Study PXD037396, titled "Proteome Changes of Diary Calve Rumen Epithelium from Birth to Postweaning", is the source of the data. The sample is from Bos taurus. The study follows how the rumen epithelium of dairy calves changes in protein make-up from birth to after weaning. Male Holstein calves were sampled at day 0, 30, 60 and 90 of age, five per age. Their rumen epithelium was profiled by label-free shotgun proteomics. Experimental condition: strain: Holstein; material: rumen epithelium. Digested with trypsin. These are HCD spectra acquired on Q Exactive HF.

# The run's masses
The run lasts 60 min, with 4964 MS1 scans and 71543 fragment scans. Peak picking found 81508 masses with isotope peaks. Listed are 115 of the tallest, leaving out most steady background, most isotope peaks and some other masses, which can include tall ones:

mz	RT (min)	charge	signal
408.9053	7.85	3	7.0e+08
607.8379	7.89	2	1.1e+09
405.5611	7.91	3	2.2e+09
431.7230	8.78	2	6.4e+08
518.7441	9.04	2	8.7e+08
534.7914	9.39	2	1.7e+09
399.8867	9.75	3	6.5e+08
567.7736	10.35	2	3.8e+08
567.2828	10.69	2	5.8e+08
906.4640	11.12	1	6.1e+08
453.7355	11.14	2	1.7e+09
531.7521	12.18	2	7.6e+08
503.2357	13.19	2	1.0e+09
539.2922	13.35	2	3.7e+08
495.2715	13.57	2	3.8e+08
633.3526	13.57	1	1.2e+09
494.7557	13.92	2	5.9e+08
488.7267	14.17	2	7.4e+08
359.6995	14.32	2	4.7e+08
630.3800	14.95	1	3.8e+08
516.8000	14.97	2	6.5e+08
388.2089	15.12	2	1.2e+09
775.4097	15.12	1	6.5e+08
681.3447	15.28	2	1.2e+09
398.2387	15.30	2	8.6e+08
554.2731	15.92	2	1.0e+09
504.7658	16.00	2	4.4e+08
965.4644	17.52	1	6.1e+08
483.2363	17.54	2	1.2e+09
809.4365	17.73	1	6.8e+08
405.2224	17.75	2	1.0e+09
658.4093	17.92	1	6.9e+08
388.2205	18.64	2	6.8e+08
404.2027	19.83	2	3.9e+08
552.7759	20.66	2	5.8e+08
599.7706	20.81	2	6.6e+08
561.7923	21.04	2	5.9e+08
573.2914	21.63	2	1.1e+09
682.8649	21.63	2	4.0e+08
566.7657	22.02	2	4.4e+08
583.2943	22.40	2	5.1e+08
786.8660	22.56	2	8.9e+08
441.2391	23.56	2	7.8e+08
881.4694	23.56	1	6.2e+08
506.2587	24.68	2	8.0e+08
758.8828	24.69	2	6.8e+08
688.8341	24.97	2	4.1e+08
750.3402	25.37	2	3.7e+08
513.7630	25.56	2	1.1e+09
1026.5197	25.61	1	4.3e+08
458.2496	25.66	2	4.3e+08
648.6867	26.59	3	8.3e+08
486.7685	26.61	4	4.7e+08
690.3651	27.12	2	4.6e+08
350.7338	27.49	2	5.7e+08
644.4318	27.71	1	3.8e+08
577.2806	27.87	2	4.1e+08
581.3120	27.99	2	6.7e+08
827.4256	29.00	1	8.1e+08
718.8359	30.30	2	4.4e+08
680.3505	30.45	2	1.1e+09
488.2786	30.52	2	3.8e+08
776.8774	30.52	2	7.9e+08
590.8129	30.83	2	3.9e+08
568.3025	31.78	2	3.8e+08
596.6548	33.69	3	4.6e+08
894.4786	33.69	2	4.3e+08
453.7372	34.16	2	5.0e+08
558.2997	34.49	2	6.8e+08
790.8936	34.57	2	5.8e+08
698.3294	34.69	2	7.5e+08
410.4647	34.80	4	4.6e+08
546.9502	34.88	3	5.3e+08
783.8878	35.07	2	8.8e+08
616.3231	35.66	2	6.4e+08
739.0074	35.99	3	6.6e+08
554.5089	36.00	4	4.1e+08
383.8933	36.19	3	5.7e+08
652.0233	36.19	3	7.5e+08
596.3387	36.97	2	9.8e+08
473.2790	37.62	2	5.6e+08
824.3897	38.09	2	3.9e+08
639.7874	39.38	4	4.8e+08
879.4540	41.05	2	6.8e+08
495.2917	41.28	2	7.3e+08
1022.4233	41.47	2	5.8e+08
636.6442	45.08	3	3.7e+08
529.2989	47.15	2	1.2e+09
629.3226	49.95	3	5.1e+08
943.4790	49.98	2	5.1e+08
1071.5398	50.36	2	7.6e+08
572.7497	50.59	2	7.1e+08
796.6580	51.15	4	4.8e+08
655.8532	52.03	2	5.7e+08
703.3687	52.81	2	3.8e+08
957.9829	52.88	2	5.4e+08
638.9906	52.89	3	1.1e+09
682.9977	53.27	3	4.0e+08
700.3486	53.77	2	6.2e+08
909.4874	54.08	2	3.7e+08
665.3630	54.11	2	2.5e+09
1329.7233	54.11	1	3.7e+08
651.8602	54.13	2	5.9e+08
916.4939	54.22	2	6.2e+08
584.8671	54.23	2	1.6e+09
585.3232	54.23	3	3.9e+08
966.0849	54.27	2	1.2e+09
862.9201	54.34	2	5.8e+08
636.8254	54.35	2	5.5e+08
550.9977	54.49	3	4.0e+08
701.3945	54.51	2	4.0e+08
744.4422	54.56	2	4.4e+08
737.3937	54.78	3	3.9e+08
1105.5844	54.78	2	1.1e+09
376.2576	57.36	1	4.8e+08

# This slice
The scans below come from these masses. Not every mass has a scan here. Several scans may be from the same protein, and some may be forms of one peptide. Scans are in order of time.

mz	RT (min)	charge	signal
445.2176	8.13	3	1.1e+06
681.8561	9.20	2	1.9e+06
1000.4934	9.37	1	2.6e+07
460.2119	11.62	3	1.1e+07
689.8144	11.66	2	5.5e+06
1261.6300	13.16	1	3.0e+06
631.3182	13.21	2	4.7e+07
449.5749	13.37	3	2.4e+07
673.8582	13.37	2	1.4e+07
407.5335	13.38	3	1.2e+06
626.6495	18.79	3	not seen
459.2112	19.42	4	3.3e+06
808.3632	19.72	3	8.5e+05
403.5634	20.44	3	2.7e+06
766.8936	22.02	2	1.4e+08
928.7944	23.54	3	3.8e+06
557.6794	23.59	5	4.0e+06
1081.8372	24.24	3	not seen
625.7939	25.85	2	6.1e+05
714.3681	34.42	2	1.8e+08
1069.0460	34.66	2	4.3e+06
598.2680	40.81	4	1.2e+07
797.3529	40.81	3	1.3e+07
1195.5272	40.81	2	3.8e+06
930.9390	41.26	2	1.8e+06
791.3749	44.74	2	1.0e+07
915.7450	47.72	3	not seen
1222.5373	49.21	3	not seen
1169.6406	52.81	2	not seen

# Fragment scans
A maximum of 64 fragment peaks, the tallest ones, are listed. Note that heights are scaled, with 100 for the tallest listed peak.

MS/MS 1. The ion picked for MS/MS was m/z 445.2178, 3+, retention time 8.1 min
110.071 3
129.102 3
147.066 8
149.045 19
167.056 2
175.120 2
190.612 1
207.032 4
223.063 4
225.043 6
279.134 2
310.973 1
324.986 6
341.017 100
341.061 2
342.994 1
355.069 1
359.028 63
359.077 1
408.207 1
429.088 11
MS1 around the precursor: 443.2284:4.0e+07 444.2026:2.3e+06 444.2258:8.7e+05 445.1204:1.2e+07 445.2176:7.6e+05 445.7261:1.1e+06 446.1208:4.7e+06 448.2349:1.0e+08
Explained peaks: 279.134 (y2); 408.207 (b4); 110.071 (Imm-H)
Top candidate: RGGHQNNYKPY - 0.60; something unlisted - 0.40

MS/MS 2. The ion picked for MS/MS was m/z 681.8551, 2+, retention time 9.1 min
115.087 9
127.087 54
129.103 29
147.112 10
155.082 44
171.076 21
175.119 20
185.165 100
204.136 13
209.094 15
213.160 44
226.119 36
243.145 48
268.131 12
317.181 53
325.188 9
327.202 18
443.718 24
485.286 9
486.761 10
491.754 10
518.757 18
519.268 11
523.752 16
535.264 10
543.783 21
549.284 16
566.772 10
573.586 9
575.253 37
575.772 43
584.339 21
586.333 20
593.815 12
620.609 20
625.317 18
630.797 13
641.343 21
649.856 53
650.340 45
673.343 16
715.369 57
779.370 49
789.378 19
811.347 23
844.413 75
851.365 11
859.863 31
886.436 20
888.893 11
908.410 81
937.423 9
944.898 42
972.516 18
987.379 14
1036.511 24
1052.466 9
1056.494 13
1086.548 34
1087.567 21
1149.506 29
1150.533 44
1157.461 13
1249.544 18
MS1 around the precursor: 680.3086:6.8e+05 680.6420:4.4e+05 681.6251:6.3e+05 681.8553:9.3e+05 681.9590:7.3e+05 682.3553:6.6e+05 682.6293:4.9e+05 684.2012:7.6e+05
Explained peaks: 175.119 (y1); 549.284 (y5); 650.340 (y6); 779.370 (y7); 908.410 (y8); 1036.511 (y9); 518.757 (y9^2); 1150.533 (y10); 575.772 (y10^2); 625.317 (y11^2); 213.160 (b2); 327.202 (b3); 584.339 (b5); 485.286 (y5-64); 586.333 (y6-64); 715.369 (y7-64); 844.413 (y8-64); 486.761 (y9-64^2); 1086.548 (y10-64); 543.783 (y10-64^2); 566.772 (y10-18^2); 185.165 (a2); 649.856 (precursor-64^2); 673.343 (precursor-17^2)
Top candidate: LVNKEETGVAM(ox)R - 0.99

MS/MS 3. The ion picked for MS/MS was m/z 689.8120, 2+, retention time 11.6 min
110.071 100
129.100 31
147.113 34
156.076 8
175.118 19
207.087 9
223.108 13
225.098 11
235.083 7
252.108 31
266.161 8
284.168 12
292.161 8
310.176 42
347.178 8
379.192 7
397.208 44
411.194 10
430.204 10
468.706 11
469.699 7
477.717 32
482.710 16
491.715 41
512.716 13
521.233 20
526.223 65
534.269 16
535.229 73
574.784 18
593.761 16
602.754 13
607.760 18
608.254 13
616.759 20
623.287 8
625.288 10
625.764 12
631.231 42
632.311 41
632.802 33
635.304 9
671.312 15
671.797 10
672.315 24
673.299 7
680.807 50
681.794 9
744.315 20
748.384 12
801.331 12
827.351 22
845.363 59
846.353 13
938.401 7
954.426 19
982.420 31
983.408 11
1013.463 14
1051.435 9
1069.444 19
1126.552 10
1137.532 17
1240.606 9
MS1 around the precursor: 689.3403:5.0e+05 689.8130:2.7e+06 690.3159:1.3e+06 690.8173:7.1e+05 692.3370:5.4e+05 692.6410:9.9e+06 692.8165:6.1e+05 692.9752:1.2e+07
Explained peaks: 147.113 (y1); 310.176 (y2); 397.208 (y3); 534.269 (y4); 635.304 (y5); 748.384 (y6); 574.784 (y9^2); 632.311 (y10^2); 631.231 (b5); 744.315 (b6); 845.363 (b7); 982.420 (b8); 491.715 (b8^2); 1069.444 (b9); 535.229 (b9^2); 616.759 (b10^2); 379.192 (y3-18); 623.287 (y10-18^2); 827.351 (b7-18); 482.710 (b8-18^2); 1051.435 (b9-18); 526.223 (b9-18^2); 607.760 (b10-18^2); 608.254 (b10-17^2); 954.426 (a8); 680.807 (precursor-18^2); 207.087 (internal HS-18); 225.098 (internal HS); 110.071 (Imm-H)
Top candidate: DDREDITHSYK - 0.99

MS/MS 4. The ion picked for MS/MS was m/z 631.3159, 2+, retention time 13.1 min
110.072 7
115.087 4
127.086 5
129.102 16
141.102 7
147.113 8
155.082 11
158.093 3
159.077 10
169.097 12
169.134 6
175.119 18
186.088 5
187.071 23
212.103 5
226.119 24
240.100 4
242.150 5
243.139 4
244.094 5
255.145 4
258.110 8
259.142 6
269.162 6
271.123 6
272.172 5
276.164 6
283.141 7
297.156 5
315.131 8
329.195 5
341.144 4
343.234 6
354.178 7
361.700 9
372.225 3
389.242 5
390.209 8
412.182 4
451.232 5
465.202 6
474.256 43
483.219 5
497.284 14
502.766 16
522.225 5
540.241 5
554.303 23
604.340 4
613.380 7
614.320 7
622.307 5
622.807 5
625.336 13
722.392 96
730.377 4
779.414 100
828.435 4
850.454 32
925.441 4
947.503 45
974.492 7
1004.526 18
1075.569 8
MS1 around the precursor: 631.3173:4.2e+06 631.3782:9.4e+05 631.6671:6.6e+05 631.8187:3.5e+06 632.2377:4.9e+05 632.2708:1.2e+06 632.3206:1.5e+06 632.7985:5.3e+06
Explained peaks: 175.119 (y1); 272.172 (y2); 329.195 (y3); 497.284 (y5); 554.303 (y6); 625.336 (y7); 722.392 (y8); 361.700 (y8^2); 779.414 (y9); 390.209 (y9^2); 850.454 (y10); 947.503 (y11); 474.256 (y11^2); 1004.526 (y12); 502.766 (y12^2); 1075.569 (y13); 187.071 (b2); 258.110 (b3); 315.131 (b4); 412.182 (b5); 483.219 (b6); 540.241 (b7); 158.093 (y1-17); 255.145 (y2-17); 240.100 (b3-18); 522.225 (b7-18); 159.077 (a2); 622.307 (precursor-18^2); 622.807 (precursor-17^2); 127.086 (internal GP-28); 141.102 (internal PA-28); 155.082 (internal GP); 169.097 (internal PA); 226.119 (internal AGP); 283.141 (internal GPAG); 297.156 (internal AGPA); 451.232 (internal PAGPAG)
Top candidate: GEAGPAGPAGPAGPR - 0.99

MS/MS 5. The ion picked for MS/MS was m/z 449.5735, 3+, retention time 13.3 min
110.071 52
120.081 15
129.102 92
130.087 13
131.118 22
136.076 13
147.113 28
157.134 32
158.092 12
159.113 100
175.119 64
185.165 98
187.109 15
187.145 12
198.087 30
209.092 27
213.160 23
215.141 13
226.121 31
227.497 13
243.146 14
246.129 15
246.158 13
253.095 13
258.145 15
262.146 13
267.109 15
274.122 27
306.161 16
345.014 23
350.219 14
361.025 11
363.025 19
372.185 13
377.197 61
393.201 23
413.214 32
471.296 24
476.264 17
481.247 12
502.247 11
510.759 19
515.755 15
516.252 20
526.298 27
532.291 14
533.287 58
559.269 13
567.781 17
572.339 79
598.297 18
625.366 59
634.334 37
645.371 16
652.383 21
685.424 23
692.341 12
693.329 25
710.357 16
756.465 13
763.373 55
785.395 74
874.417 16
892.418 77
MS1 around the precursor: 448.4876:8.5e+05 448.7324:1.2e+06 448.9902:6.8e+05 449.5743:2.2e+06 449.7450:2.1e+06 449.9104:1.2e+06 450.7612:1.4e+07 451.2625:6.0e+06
Compared with scan 2, the neutral mass is about 16.00 Da lighter. The peaks in common include scan 2's b2 and y1. Shifted by that mass, divided by the ion's charge: that scan's y5 to 533.287, y6 to 634.334, y7 to 763.373, y8 to 892.418, y9^2 to 510.759.
Explained peaks: 175.119 (y1); 306.161 (y2); 377.197 (y3); 476.264 (y4); 533.287 (y5); 634.334 (y6); 763.373 (y7); 892.418 (y8); 510.759 (y9^2); 567.781 (y10^2); 213.160 (b2); 158.092 (y1-17); 502.247 (y9-17^2); 559.269 (y10-17^2); 185.165 (a2); 258.145 (internal TGV); 372.185 (internal NKE)
Top candidate: LVNKEETGVAMR - 0.99

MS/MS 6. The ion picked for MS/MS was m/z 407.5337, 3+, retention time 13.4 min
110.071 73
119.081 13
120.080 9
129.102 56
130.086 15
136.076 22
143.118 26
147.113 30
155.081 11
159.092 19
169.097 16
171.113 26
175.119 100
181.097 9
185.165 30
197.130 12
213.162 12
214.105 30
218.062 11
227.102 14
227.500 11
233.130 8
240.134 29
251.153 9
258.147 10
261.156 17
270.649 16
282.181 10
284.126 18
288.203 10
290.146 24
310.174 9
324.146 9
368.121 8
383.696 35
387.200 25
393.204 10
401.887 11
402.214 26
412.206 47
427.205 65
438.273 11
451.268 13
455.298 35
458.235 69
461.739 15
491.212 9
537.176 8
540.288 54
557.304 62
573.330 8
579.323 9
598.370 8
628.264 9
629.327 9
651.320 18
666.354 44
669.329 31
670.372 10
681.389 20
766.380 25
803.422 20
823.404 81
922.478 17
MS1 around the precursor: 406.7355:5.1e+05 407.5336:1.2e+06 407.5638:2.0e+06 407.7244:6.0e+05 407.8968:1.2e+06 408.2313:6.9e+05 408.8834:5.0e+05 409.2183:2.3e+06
Explained peaks: 175.119 (y1); 288.203 (y2); 451.268 (y3); 579.323 (y4); 666.354 (y5); 803.422 (y6); 402.214 (y6^2); 393.204 (y6-18^2); 110.071 (Imm-H); 136.076 (Imm-Y)
Top candidate: TC(cam)GVHSQYLR - 0.99

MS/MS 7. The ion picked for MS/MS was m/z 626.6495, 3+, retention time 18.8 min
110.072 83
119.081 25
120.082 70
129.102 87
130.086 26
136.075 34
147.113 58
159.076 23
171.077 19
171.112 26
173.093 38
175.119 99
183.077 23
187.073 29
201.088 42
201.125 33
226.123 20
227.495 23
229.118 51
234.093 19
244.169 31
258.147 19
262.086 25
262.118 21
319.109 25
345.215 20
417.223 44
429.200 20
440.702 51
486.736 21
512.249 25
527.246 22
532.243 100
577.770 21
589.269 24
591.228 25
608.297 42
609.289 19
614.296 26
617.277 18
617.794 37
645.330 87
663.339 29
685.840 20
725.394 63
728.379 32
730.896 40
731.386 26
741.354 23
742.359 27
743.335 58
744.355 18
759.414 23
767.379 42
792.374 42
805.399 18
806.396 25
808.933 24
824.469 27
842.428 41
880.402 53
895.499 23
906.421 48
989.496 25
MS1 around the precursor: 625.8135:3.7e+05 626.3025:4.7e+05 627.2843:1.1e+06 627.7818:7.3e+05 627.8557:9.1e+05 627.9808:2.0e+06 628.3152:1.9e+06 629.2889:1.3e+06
Explained peaks: 147.113 (y1); 345.215 (y3); 730.896 (y12^2); 808.933 (y14^2); 262.086 (b2); 319.109 (b3); 685.840 (b12^2); 767.379 (b13^2); 129.102 (y1-18); 130.086 (y1-17); 234.093 (a2); 110.072 (Imm-H); 136.075 (Imm-Y)
Top candidate: TC(cam)GVHSQYLRPAYPTK - 0.80; something unlisted - 0.20
Another precursor seems to contribute: EAFNM(ox)IDQNR, charge 2, m/z 627.28; its peaks: 175.119 (y1); 201.088 (b2); 417.223 (y3); 645.330 (y5); 792.374 (y6); 906.421 (y7)

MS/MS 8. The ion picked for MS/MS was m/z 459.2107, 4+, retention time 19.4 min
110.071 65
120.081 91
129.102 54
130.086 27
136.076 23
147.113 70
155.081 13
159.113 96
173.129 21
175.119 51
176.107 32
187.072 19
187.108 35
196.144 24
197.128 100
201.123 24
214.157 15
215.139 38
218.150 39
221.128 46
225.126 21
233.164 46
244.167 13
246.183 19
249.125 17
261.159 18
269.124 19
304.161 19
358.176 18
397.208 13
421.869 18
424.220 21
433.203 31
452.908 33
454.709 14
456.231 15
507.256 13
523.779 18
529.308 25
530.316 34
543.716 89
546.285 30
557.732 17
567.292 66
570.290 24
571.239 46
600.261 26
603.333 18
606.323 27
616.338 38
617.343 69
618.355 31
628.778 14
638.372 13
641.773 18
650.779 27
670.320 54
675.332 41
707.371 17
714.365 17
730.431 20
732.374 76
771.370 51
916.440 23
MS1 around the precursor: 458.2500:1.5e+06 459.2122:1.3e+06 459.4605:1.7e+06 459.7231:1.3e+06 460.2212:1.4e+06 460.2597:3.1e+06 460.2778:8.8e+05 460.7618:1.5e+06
Explained peaks: 147.113 (y1); 397.208 (y3); 421.869 (y10^3); 543.716 (b9^2); 600.261 (b10^2); 650.779 (b11^2); 129.102 (y1-18); 130.086 (y1-17); 641.773 (b11-18^2); 454.709 (precursor-18^4); 110.071 (Imm-H); 136.076 (Imm-Y)
Top candidate: C(pyrocam)VGRDDREDITHSYK - 0.35; something unlisted - 0.65

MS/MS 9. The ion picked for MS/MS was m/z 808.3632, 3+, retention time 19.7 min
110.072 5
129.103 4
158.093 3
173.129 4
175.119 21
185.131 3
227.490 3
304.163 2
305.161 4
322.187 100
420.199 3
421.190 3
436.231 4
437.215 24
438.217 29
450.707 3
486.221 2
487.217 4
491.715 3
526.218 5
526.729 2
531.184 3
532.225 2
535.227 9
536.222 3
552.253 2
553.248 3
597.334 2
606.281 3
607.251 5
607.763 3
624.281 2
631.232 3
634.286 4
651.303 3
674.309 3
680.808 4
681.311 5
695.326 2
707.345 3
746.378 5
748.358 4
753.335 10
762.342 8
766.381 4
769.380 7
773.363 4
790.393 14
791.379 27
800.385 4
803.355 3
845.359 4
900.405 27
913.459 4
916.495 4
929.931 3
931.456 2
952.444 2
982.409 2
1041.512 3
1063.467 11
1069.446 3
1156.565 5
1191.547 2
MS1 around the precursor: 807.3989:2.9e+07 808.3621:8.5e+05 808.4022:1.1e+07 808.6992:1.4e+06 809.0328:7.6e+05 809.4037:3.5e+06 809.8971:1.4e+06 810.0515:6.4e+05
Relative to scan 3, the neutral mass is about 1044.46 Da heavier. Shared peaks include scan 3's b5, b7, b8, b8^2, b9 and b9^2. Moved by the same mass: scan 3's y1 to 1191.547 (y10 here).
Explained peaks: 175.119 (y1); 304.163 (y2); 674.309 (y6); 803.355 (y7); 900.405 (y8); 450.707 (y8^2); 1063.467 (y9); 1191.547 (y10); 631.232 (b5); 845.359 (b7); 982.409 (b8); 491.715 (b8^2); 1069.446 (b9); 535.227 (b9^2); 680.808 (b11^2); 762.342 (b12^2); 158.093 (y1-17); 526.218 (b9-18^2); 607.763 (b10-18^2); 753.335 (b12-18^2); 110.072 (Imm-H); 681.311 (b11^2+i)
Top candidate: DDREDITHSYKYPEGSPEER - 0.99

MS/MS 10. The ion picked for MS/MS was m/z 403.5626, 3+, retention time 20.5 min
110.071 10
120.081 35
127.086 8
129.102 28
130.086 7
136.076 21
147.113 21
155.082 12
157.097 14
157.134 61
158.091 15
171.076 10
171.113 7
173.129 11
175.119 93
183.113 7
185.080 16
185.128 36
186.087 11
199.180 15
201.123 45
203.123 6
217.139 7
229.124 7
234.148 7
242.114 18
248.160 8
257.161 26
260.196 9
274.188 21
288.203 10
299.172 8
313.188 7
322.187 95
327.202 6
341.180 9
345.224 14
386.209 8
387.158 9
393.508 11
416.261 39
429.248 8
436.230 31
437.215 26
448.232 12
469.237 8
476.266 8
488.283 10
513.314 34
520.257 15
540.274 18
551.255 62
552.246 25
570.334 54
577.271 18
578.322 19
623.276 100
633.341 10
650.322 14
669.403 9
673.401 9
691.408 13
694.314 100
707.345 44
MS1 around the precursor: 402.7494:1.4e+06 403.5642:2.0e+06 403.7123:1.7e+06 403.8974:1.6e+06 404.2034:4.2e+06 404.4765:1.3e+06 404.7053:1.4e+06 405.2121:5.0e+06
Explained peaks: 175.119 (y1); 288.203 (y2); 345.224 (y3); 416.261 (y4); 513.314 (y5); 257.161 (y5^2); 570.334 (y6); 669.403 (y7); 171.113 (b2); 299.172 (b3); 469.237 (b5); 540.274 (b6); 158.091 (y1-17); 242.114 (internal P(ox)GA); 341.180 (internal P(ox)GAV)
Top candidate: IGQP(ox)GAVGPAGIR - 0.70; something unlisted - 0.30

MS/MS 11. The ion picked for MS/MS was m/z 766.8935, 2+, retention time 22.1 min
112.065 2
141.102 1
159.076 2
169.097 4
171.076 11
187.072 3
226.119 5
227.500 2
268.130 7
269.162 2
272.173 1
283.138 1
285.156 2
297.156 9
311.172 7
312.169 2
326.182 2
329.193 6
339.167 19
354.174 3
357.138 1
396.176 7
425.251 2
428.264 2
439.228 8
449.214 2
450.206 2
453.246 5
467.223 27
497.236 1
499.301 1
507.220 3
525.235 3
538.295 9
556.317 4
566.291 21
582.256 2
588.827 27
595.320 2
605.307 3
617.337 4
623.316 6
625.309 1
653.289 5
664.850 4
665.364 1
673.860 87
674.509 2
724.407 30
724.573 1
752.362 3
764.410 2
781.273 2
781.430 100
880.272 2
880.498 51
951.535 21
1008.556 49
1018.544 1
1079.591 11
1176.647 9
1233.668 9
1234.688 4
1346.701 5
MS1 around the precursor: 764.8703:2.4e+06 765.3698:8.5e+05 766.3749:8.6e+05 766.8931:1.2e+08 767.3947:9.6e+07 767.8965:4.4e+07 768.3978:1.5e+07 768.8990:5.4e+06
Explained peaks: 272.173 (y2); 329.193 (y3); 428.264 (y4); 499.301 (y5); 556.317 (y6); 724.407 (y8); 781.430 (y9); 880.498 (y10); 951.535 (y11); 1008.556 (y12); 1079.591 (y13); 1176.647 (y14); 588.827 (y14^2); 1233.668 (y15); 617.337 (y15^2); 1346.701 (y16); 673.860 (y16^2); 187.072 (b2); 357.138 (b4); 525.235 (b6); 582.256 (b7); 653.289 (b8); 752.362 (b9); 312.169 (y3-17); 764.410 (y9-17); 507.220 (b6-18); 159.076 (a2); 497.236 (a6); 141.102 (internal PA-28); 169.097 (internal PA); 171.076 (internal P(ox)G); 226.119 (internal GPA); 268.130 (internal P(ox)GP); 283.138 (internal GPAG); 285.156 (internal GAVG); 297.156 (internal PAGA); 339.167 (internal P(ox)GPA); 453.246 (internal PAGAVG); 467.223 (internal P(ox)GPAGA)
Top candidate: GEP(ox)GPAGAVGPAGAVGPR - 0.90

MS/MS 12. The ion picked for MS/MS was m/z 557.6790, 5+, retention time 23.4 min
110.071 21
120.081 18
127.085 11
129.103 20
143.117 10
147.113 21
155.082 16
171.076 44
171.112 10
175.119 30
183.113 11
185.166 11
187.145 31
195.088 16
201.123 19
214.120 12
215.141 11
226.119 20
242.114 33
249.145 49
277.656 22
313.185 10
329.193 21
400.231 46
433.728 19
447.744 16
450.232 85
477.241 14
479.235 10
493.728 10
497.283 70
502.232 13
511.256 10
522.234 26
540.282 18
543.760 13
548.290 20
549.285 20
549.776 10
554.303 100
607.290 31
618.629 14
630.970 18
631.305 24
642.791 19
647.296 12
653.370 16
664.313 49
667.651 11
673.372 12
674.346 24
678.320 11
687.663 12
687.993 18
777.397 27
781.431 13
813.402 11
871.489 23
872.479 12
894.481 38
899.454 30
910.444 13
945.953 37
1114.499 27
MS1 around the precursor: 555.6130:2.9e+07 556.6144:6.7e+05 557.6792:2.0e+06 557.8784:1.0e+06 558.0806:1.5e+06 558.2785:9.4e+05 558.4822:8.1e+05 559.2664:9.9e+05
Explained peaks: 175.119 (y1); 329.193 (y3); 400.231 (y4); 497.283 (y5); 249.145 (y5^2); 554.303 (y6); 277.656 (y6^2); 653.370 (y7); 781.431 (y9); 894.481 (y10); 447.744 (y10^2); 195.088 (b2); 479.235 (b5); 607.290 (b6); 664.313 (b7); 777.397 (b8); 910.444 (b19^2); 945.953 (b20^2); 630.970 (b20^3); 687.663 (b22^3); 647.296 (b7-17); 127.085 (internal GP-28); 143.117 (internal GL-28); 155.082 (internal GP); 171.076 (internal P(ox)G); 171.112 (internal GL); 226.119 (internal GPA); 242.114 (internal GAP(ox)); 110.071 (Imm-H); 631.305 (b20^3+i); 687.993 (b22^3+i)
Top candidate: GHNGLQGLP(ox)GLAGHHGDQGAP(ox)GAVGPAGPR - 0.65; something unlisted - 0.35

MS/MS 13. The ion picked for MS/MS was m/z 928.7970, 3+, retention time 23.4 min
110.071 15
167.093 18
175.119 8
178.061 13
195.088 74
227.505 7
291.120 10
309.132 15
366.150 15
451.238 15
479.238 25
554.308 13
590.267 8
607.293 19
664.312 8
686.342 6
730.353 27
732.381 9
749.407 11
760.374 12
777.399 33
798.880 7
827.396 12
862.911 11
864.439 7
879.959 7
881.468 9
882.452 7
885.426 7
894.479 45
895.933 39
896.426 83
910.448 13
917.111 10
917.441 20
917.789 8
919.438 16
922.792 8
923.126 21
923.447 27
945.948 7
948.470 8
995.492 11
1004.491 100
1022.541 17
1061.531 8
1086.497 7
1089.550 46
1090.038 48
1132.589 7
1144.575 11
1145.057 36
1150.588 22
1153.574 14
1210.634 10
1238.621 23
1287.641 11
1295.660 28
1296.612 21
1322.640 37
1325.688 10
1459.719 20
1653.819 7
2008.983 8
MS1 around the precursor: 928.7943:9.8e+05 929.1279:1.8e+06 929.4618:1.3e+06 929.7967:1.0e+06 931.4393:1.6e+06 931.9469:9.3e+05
Explained peaks: 175.119 (y1); 554.308 (y6); 894.479 (y10); 1022.541 (y12); 1150.588 (y13); 1322.640 (y15); 1459.719 (y16); 730.353 (y16^2); 798.880 (y17^2); 827.396 (y18^2); 862.911 (y19^2); 919.438 (y20^2); 1004.491 (y22^2); 1089.550 (y24^2); 1153.574 (y25^2); 1238.621 (y27^2); 1295.660 (y28^2); 195.088 (b2); 309.132 (b3); 366.150 (b4); 479.238 (b5); 607.293 (b6); 664.312 (b7); 777.399 (b8); 1325.688 (b14); 760.374 (b16^2); 910.448 (b19^2); 945.948 (b20^2); 995.492 (y22-18^2); 1144.575 (y25-18^2); 1145.057 (y25-17^2); 291.120 (b3-18); 590.267 (b6-17); 1296.612 (b29-18^2); 167.093 (a2); 451.238 (a5); 749.407 (a8); 922.792 (precursor-18^3); 923.126 (precursor-17^3); 110.071 (Imm-H)
Top candidate: GHNGLQGLP(ox)GLAGHHGDQGAP(ox)GAVGPAGPR - 0.70; something unlisted - 0.30

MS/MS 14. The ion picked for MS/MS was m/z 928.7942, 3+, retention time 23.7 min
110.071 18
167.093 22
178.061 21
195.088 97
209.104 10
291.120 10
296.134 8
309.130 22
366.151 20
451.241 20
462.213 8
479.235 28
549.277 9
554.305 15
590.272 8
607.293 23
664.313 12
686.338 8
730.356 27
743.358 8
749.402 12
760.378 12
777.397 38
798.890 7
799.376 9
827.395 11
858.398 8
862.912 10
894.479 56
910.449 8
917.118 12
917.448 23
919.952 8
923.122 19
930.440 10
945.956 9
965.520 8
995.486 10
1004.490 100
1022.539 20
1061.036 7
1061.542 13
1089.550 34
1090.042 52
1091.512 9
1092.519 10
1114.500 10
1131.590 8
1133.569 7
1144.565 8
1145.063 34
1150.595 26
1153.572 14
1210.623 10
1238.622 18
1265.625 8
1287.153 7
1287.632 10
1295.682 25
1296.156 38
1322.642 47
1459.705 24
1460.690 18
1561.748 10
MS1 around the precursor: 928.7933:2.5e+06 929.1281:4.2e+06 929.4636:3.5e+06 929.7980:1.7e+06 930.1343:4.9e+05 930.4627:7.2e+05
Explained peaks: 554.305 (y6); 894.479 (y10); 965.520 (y11); 1022.539 (y12); 1150.595 (y13); 1265.625 (y14); 1322.642 (y15); 1459.705 (y16); 730.356 (y16^2); 798.890 (y17^2); 827.395 (y18^2); 862.912 (y19^2); 1004.490 (y22^2); 1061.036 (y23^2); 1089.550 (y24^2); 1153.572 (y25^2); 1238.622 (y27^2); 195.088 (b2); 309.130 (b3); 366.151 (b4); 479.235 (b5); 607.293 (b6); 664.313 (b7); 777.397 (b8); 1131.590 (b12); 760.378 (b16^2); 945.956 (b20^2); 1133.569 (y13-17); 995.486 (y22-18^2); 1145.063 (y25-17^2); 291.120 (b3-18); 462.213 (b5-17); 590.272 (b6-17); 930.440 (b10-17); 167.093 (a2); 451.241 (a5); 749.402 (a8); 923.122 (precursor-17^3); 549.277 (internal P(ox)GLAGH); 110.071 (Imm-H); 1061.542 (y23^2+i)
Top candidate: GHNGLQGLP(ox)GLAGHHGDQGAP(ox)GAVGPAGPR - 0.70; something unlisted - 0.30

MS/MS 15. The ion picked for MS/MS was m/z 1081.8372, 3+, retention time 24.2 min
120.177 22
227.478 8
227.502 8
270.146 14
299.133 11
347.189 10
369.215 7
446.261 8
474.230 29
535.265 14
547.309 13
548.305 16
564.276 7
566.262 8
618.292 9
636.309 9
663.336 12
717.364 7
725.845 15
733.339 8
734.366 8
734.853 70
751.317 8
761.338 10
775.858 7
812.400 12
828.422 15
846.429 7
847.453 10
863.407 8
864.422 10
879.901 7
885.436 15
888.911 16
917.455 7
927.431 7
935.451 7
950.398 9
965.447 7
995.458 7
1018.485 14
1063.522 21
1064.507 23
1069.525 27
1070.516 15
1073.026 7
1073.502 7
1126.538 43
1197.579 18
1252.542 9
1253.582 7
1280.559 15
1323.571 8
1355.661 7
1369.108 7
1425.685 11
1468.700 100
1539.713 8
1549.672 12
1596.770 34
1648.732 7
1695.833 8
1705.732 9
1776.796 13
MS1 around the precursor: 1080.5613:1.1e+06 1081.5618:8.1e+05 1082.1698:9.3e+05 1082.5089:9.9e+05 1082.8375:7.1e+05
Explained peaks: 474.230 (y4); 828.422 (y8); 885.436 (y9); 1069.525 (y11); 535.265 (y11^2); 1126.538 (y12); 1197.579 (y13); 1355.661 (y15); 1468.700 (y16); 734.853 (y16^2); 1539.713 (y17); 1596.770 (y18); 1695.833 (y19); 299.133 (b4); 566.262 (b7); 725.845 (y16-18^2); 917.455 (y21-18^2); 879.901 (b20-17^2); 270.146 (internal P(ox)GV); 369.215 (internal P(ox)GVV)
Top candidate: GPSGPP(ox)GP(ox)DGNKGEP(ox)GVVGAP(ox)GTAGPSGPSGLP(ox)GER - 0.25; GPSGP(ox)P(ox)GPDGNKGEP(ox)GVVGAP(ox)GTAGPSGPSGLP(ox)GER - 0.10; something unlisted - 0.65
The peaks do not settle the modification site.

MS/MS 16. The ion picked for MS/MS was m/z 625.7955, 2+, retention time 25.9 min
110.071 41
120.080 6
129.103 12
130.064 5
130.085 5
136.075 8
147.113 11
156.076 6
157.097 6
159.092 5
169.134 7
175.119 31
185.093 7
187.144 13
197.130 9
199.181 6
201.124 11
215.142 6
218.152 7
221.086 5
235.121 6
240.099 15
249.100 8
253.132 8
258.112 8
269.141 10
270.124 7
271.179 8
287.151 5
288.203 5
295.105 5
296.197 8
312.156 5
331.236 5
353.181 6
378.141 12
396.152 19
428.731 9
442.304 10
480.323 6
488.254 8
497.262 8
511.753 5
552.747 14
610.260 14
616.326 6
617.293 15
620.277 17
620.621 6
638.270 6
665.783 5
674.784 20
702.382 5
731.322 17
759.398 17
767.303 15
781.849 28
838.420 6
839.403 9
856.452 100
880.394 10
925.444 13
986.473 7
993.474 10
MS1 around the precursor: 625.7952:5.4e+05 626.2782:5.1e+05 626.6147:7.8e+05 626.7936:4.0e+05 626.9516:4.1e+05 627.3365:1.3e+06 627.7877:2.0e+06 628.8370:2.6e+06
Explained peaks: 147.113 (y1); 218.152 (y2); 638.270 (y5); 767.303 (y6); 880.394 (y7); 993.474 (y8); 258.112 (b2); 129.103 (y1-18); 130.085 (y1-17); 201.124 (y2-17); 552.747 (y9-17^2); 240.099 (b2-18); 353.181 (b3-18)
Top candidate: EQLIEEC(cam)MAK - 0.99

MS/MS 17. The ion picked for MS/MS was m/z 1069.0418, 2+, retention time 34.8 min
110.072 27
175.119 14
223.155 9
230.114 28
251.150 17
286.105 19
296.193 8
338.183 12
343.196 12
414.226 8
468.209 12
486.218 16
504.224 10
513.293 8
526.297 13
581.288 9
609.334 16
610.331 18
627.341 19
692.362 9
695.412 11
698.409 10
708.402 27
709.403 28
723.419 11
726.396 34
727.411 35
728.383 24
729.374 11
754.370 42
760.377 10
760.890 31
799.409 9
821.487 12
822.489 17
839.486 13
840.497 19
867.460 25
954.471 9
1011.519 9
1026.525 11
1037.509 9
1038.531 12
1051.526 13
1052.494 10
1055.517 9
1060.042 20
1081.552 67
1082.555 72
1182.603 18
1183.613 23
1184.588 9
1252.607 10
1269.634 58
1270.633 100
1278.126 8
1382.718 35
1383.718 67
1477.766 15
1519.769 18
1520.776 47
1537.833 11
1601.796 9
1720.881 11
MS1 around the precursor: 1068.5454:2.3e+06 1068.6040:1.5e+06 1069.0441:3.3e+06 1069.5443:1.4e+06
Explained peaks: nothing assigned
Top candidate: unidentified

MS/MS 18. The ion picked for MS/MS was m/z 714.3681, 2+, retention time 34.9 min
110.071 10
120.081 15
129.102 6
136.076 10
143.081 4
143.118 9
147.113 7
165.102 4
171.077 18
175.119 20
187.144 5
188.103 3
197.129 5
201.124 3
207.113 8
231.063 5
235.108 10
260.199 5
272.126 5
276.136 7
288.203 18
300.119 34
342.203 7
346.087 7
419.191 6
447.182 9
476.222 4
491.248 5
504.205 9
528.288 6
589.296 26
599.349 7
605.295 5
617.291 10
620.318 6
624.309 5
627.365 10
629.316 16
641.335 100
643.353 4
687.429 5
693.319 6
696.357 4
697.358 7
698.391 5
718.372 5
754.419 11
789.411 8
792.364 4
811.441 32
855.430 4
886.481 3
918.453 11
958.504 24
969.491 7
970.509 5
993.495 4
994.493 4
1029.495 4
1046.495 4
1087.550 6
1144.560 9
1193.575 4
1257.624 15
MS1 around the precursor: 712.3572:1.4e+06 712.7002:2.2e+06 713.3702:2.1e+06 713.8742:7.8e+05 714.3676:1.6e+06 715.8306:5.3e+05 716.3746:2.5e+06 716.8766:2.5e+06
Explained peaks: 175.119 (y1); 528.288 (y6); 641.335 (y7); 754.419 (y8); 811.441 (y9); 958.504 (y10); 1087.550 (y11); 1257.624 (y13); 629.316 (y13^2); 617.291 (b6); 624.309 (y7-17); 143.118 (a2); 589.296 (a6); 143.081 (internal P(ox)G-28); 171.077 (internal P(ox)G); 300.119 (internal P(ox)GE); 504.205 (internal P(ox)GEFG); 120.081 (Imm-F)
Top candidate: GIP(ox)GEFGLP(ox)GPAGAR - 0.75; something unlisted - 0.25

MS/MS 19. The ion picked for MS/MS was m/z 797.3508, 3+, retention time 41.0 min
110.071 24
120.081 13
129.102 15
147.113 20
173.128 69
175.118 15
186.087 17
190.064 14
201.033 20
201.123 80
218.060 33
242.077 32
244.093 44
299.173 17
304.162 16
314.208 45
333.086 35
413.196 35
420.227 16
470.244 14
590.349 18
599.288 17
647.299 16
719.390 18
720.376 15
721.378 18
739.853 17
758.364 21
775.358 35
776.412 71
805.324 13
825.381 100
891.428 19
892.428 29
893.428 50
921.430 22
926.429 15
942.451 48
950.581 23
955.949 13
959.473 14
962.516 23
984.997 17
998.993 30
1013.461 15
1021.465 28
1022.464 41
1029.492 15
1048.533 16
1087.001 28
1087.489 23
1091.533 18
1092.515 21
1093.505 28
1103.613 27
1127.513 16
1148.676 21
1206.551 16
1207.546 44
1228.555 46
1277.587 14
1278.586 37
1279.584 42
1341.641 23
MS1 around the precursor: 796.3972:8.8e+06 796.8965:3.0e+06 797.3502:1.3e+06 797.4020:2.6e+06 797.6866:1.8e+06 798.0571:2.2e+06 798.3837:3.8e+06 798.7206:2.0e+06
Explained peaks: 175.118 (y1); 470.244 (y4); 599.288 (y5); 825.381 (y7); 413.196 (y7^2); 926.429 (y8); 1013.461 (y9); 1127.513 (y10); 1228.555 (y11); 1341.641 (y12); 739.853 (y13^2); 775.358 (y14^2); 955.949 (y17^2); 1029.492 (y18^2); 1087.001 (y19^2); 218.060 (b2); 333.086 (b3); 190.064 (a2); 110.071 (Imm-H); 120.081 (Imm-F)
Top candidate: GC(cam)DFDVFAHITNSTPEEHTGR - 0.99

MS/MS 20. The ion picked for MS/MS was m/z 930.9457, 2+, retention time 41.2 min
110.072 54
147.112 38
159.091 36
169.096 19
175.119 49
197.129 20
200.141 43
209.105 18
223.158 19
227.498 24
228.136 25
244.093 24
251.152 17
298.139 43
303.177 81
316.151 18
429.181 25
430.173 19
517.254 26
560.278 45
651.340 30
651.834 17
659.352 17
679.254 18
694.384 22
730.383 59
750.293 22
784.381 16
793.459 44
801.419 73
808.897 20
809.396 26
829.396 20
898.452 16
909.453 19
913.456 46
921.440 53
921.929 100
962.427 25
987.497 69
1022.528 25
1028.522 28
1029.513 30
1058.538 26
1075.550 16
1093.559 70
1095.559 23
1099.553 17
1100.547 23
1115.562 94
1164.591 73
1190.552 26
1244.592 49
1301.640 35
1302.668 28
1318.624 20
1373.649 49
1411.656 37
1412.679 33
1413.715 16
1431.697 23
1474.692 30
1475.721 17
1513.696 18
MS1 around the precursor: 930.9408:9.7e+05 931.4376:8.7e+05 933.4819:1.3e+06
Explained peaks: 175.119 (y1); 303.177 (y2); 560.278 (y5); 659.352 (y6); 730.383 (y7); 801.419 (y8); 987.497 (y9); 1058.538 (y10); 1115.562 (y11); 1244.592 (y12); 1373.649 (y13); 1474.692 (y14); 316.151 (b3); 298.139 (b3-18); 921.929 (precursor-18^2); 159.091 (Imm-W)
Top candidate: LSDATEEGAWAAVAADQR - 0.99

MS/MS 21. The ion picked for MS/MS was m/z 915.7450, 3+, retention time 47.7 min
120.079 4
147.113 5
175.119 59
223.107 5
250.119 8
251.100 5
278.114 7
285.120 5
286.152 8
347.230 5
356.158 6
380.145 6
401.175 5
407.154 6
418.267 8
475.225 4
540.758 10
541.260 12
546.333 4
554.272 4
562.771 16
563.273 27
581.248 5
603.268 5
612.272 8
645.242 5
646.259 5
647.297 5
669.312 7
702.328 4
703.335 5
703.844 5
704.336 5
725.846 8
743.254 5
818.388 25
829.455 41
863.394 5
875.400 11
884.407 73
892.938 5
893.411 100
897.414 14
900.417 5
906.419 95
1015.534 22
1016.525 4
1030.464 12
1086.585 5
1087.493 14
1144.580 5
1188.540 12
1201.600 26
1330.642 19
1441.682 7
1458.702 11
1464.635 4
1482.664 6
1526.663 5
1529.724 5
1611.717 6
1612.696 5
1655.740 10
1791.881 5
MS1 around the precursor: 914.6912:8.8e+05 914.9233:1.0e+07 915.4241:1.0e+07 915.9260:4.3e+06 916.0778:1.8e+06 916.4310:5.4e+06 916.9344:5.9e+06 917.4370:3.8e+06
Explained peaks: 147.113 (y1); 818.388 (y8); 1030.464 (y10); 1087.493 (y11); 1188.540 (y12); 278.114 (b2); 407.154 (b3); 703.335 (y7-18); 250.119 (a2); 120.079 (Imm-F)
Top candidate: NYEASVDSLTFC(cam)AVTGPDPSEEAGTK - 0.90
Another precursor seems to contribute: GGSTAQEGEWPWQASLK, charge 2, m/z 916.43; its peaks: 347.230 (y3); 418.267 (y4); 829.455 (y7); 1015.534 (y8); 1144.580 (y9); 1201.600 (y10); 1330.642 (y11); 1458.702 (y12)

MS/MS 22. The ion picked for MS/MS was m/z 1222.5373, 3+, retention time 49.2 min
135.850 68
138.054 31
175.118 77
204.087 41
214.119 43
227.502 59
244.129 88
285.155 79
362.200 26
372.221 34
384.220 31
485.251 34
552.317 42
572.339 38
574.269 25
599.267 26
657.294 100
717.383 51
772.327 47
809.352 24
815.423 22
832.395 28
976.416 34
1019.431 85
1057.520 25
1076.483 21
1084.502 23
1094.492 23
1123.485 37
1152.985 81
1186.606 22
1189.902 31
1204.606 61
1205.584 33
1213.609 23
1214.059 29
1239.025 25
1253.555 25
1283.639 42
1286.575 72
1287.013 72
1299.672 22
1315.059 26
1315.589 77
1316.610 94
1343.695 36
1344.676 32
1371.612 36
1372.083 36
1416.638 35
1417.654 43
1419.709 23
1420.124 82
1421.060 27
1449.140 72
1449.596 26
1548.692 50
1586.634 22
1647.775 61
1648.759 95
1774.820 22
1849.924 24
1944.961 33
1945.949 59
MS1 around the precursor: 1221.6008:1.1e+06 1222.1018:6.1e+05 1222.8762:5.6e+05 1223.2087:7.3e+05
Explained peaks: 175.118 (y1); 485.251 (y3); 657.294 (y5); 772.327 (y6); 976.416 (y8); 1123.485 (y9); 1586.634 (y14); 1019.431 (y19^2); 1152.985 (y22^2); 1286.575 (y25^2); 1315.059 (y26^2); 1371.612 (y27^2); 1420.124 (y28^2); 1094.492 (b13); 809.352 (b10-18); 1076.483 (b13-18)
Top candidate: GSQGSQGPAGPP(ox)GPP(ox)GP(ox)PGPP(ox)GPSGGGYEFGFDGDFYR - 0.15; GSQGSQGPAGPP(ox)GP(ox)PGPP(ox)GPP(ox)GPSGGGYEFGFDGDFYR - 0.15; something unlisted - 0.70
The peaks do not settle the modification site.

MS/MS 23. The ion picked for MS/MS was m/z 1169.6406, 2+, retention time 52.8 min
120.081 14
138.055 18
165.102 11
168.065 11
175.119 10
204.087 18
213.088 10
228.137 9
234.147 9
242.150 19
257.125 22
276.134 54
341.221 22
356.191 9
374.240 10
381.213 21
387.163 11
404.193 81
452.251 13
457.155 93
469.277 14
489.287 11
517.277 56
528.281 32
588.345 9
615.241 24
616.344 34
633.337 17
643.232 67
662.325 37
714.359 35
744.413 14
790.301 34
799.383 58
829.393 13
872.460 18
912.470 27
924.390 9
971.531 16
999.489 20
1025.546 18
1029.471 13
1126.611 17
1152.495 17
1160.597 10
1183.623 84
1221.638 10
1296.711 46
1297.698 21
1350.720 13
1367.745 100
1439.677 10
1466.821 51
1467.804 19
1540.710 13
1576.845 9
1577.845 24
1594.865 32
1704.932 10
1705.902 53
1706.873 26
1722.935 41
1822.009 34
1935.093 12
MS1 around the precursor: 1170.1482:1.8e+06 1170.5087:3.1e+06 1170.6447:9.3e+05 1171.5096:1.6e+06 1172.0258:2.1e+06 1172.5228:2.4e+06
Explained peaks: 374.240 (y3); 662.325 (y5); 799.383 (y6); 912.470 (y7); 1025.546 (y8); 1126.611 (y9); 1183.623 (y10); 1296.711 (y11); 1367.745 (y12); 1466.821 (y13); 1594.865 (y14); 1722.935 (y15); 1822.009 (y16); 1935.093 (y17); 276.134 (b2); 404.193 (b3); 517.277 (b4); 616.344 (b5); 744.413 (b6); 872.460 (b7); 971.531 (b8); 1350.720 (y12-17); 1576.845 (y14-18); 1577.845 (y14-17); 1704.932 (y15-18); 1705.902 (y15-17); 387.163 (b3-17); 242.150 (internal QL); 257.125 (internal QQ); 341.221 (internal QLV); 356.191 (internal VQQ); 469.277 (internal QQLV); 120.081 (Imm-F)
Top candidate: FQQLVQQVALGTLLHC(cam)QNLK - 0.99

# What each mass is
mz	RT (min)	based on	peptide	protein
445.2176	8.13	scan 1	RGGHQNNYKPY (uncertain)	HNRNPAB, if the peptide is right
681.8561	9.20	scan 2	LVNKEETGVAM(ox)R	TGM2
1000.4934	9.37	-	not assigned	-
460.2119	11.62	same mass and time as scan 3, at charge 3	DDREDITHSYK	TGM2
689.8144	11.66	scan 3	DDREDITHSYK	TGM2
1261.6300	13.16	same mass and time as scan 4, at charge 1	GEAGPAGPAGPAGPR	COL1A2
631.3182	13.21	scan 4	GEAGPAGPAGPAGPR	COL1A2
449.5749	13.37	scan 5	LVNKEETGVAMR	TGM2
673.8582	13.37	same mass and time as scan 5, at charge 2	LVNKEETGVAMR	TGM2
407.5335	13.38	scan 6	TC(cam)GVHSQYLR	ENPP3
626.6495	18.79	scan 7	TC(cam)GVHSQYLRPAYPTK (uncertain)	ENPP3, if the peptide is right
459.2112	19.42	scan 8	C(pyrocam)VGRDDREDITHSYK (only a guess)	TGM2, if the peptide is right
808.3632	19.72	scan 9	DDREDITHSYKYPEGSPEER	TGM2
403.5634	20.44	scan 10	IGQP(ox)GAVGPAGIR (uncertain)	COL1A2, if the peptide is right
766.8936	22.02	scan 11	GEP(ox)GPAGAVGPAGAVGPR	COL1A2
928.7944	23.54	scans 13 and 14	GHNGLQGLP(ox)GLAGHHGDQGAP(ox)GAVGPAGPR (uncertain)	COL1A2, if the peptide is right
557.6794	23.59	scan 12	GHNGLQGLP(ox)GLAGHHGDQGAP(ox)GAVGPAGPR (uncertain)	COL1A2, if the peptide is right
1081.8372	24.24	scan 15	GPSGPP(ox)GP(ox)DGNKGEP(ox)GVVGAP(ox)GTAGPSGPSGLP(ox)GER (only a guess)	COL1A2, if the peptide is right
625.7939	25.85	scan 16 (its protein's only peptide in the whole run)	EQLIEEC(cam)MAK	GADD45GIP1 (rests on one peptide)
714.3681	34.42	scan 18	GIP(ox)GEFGLP(ox)GPAGAR (uncertain)	COL1A2, if the peptide is right
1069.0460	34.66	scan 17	not assigned	-
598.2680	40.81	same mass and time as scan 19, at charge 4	GC(cam)DFDVFAHITNSTPEEHTGR	TGM2
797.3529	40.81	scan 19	GC(cam)DFDVFAHITNSTPEEHTGR	TGM2
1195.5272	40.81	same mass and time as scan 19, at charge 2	GC(cam)DFDVFAHITNSTPEEHTGR	TGM2
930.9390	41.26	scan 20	LSDATEEGAWAAVAADQR	TGM2
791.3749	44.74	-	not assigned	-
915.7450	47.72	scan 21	NYEASVDSLTFC(cam)AVTGPDPSEEAGTK	TGM2
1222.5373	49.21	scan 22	GSQGSQGPAGPP(ox)GPP(ox)GP(ox)PGPP(ox)GPSGGGYEFGFDGDFYR (only a guess)	COL1A2, if the peptide is right
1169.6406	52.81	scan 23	FQQLVQQVALGTLLHC(cam)QNLK	TSFM

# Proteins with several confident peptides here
- Scans 2, 3, 5, 9, 19, 20 and 21: 6 peptides of Protein-glutamine gamma-glutamyltransferase 2 (TGM2, P51176). These scans cover residues 49-74, 79-96, 434-453, 465-476 and 486-506 of its 687 residues. Scan 8 may belong here too.
- Scans 4 and 11: 2 peptides of Collagen alpha-2(I) chain (COL1A2, P02465). These scans cover residues 692-706 and 977-994 of its 1364 residues. Scans 10, 12, 13, 14, 15, 18 and 22 may belong here too.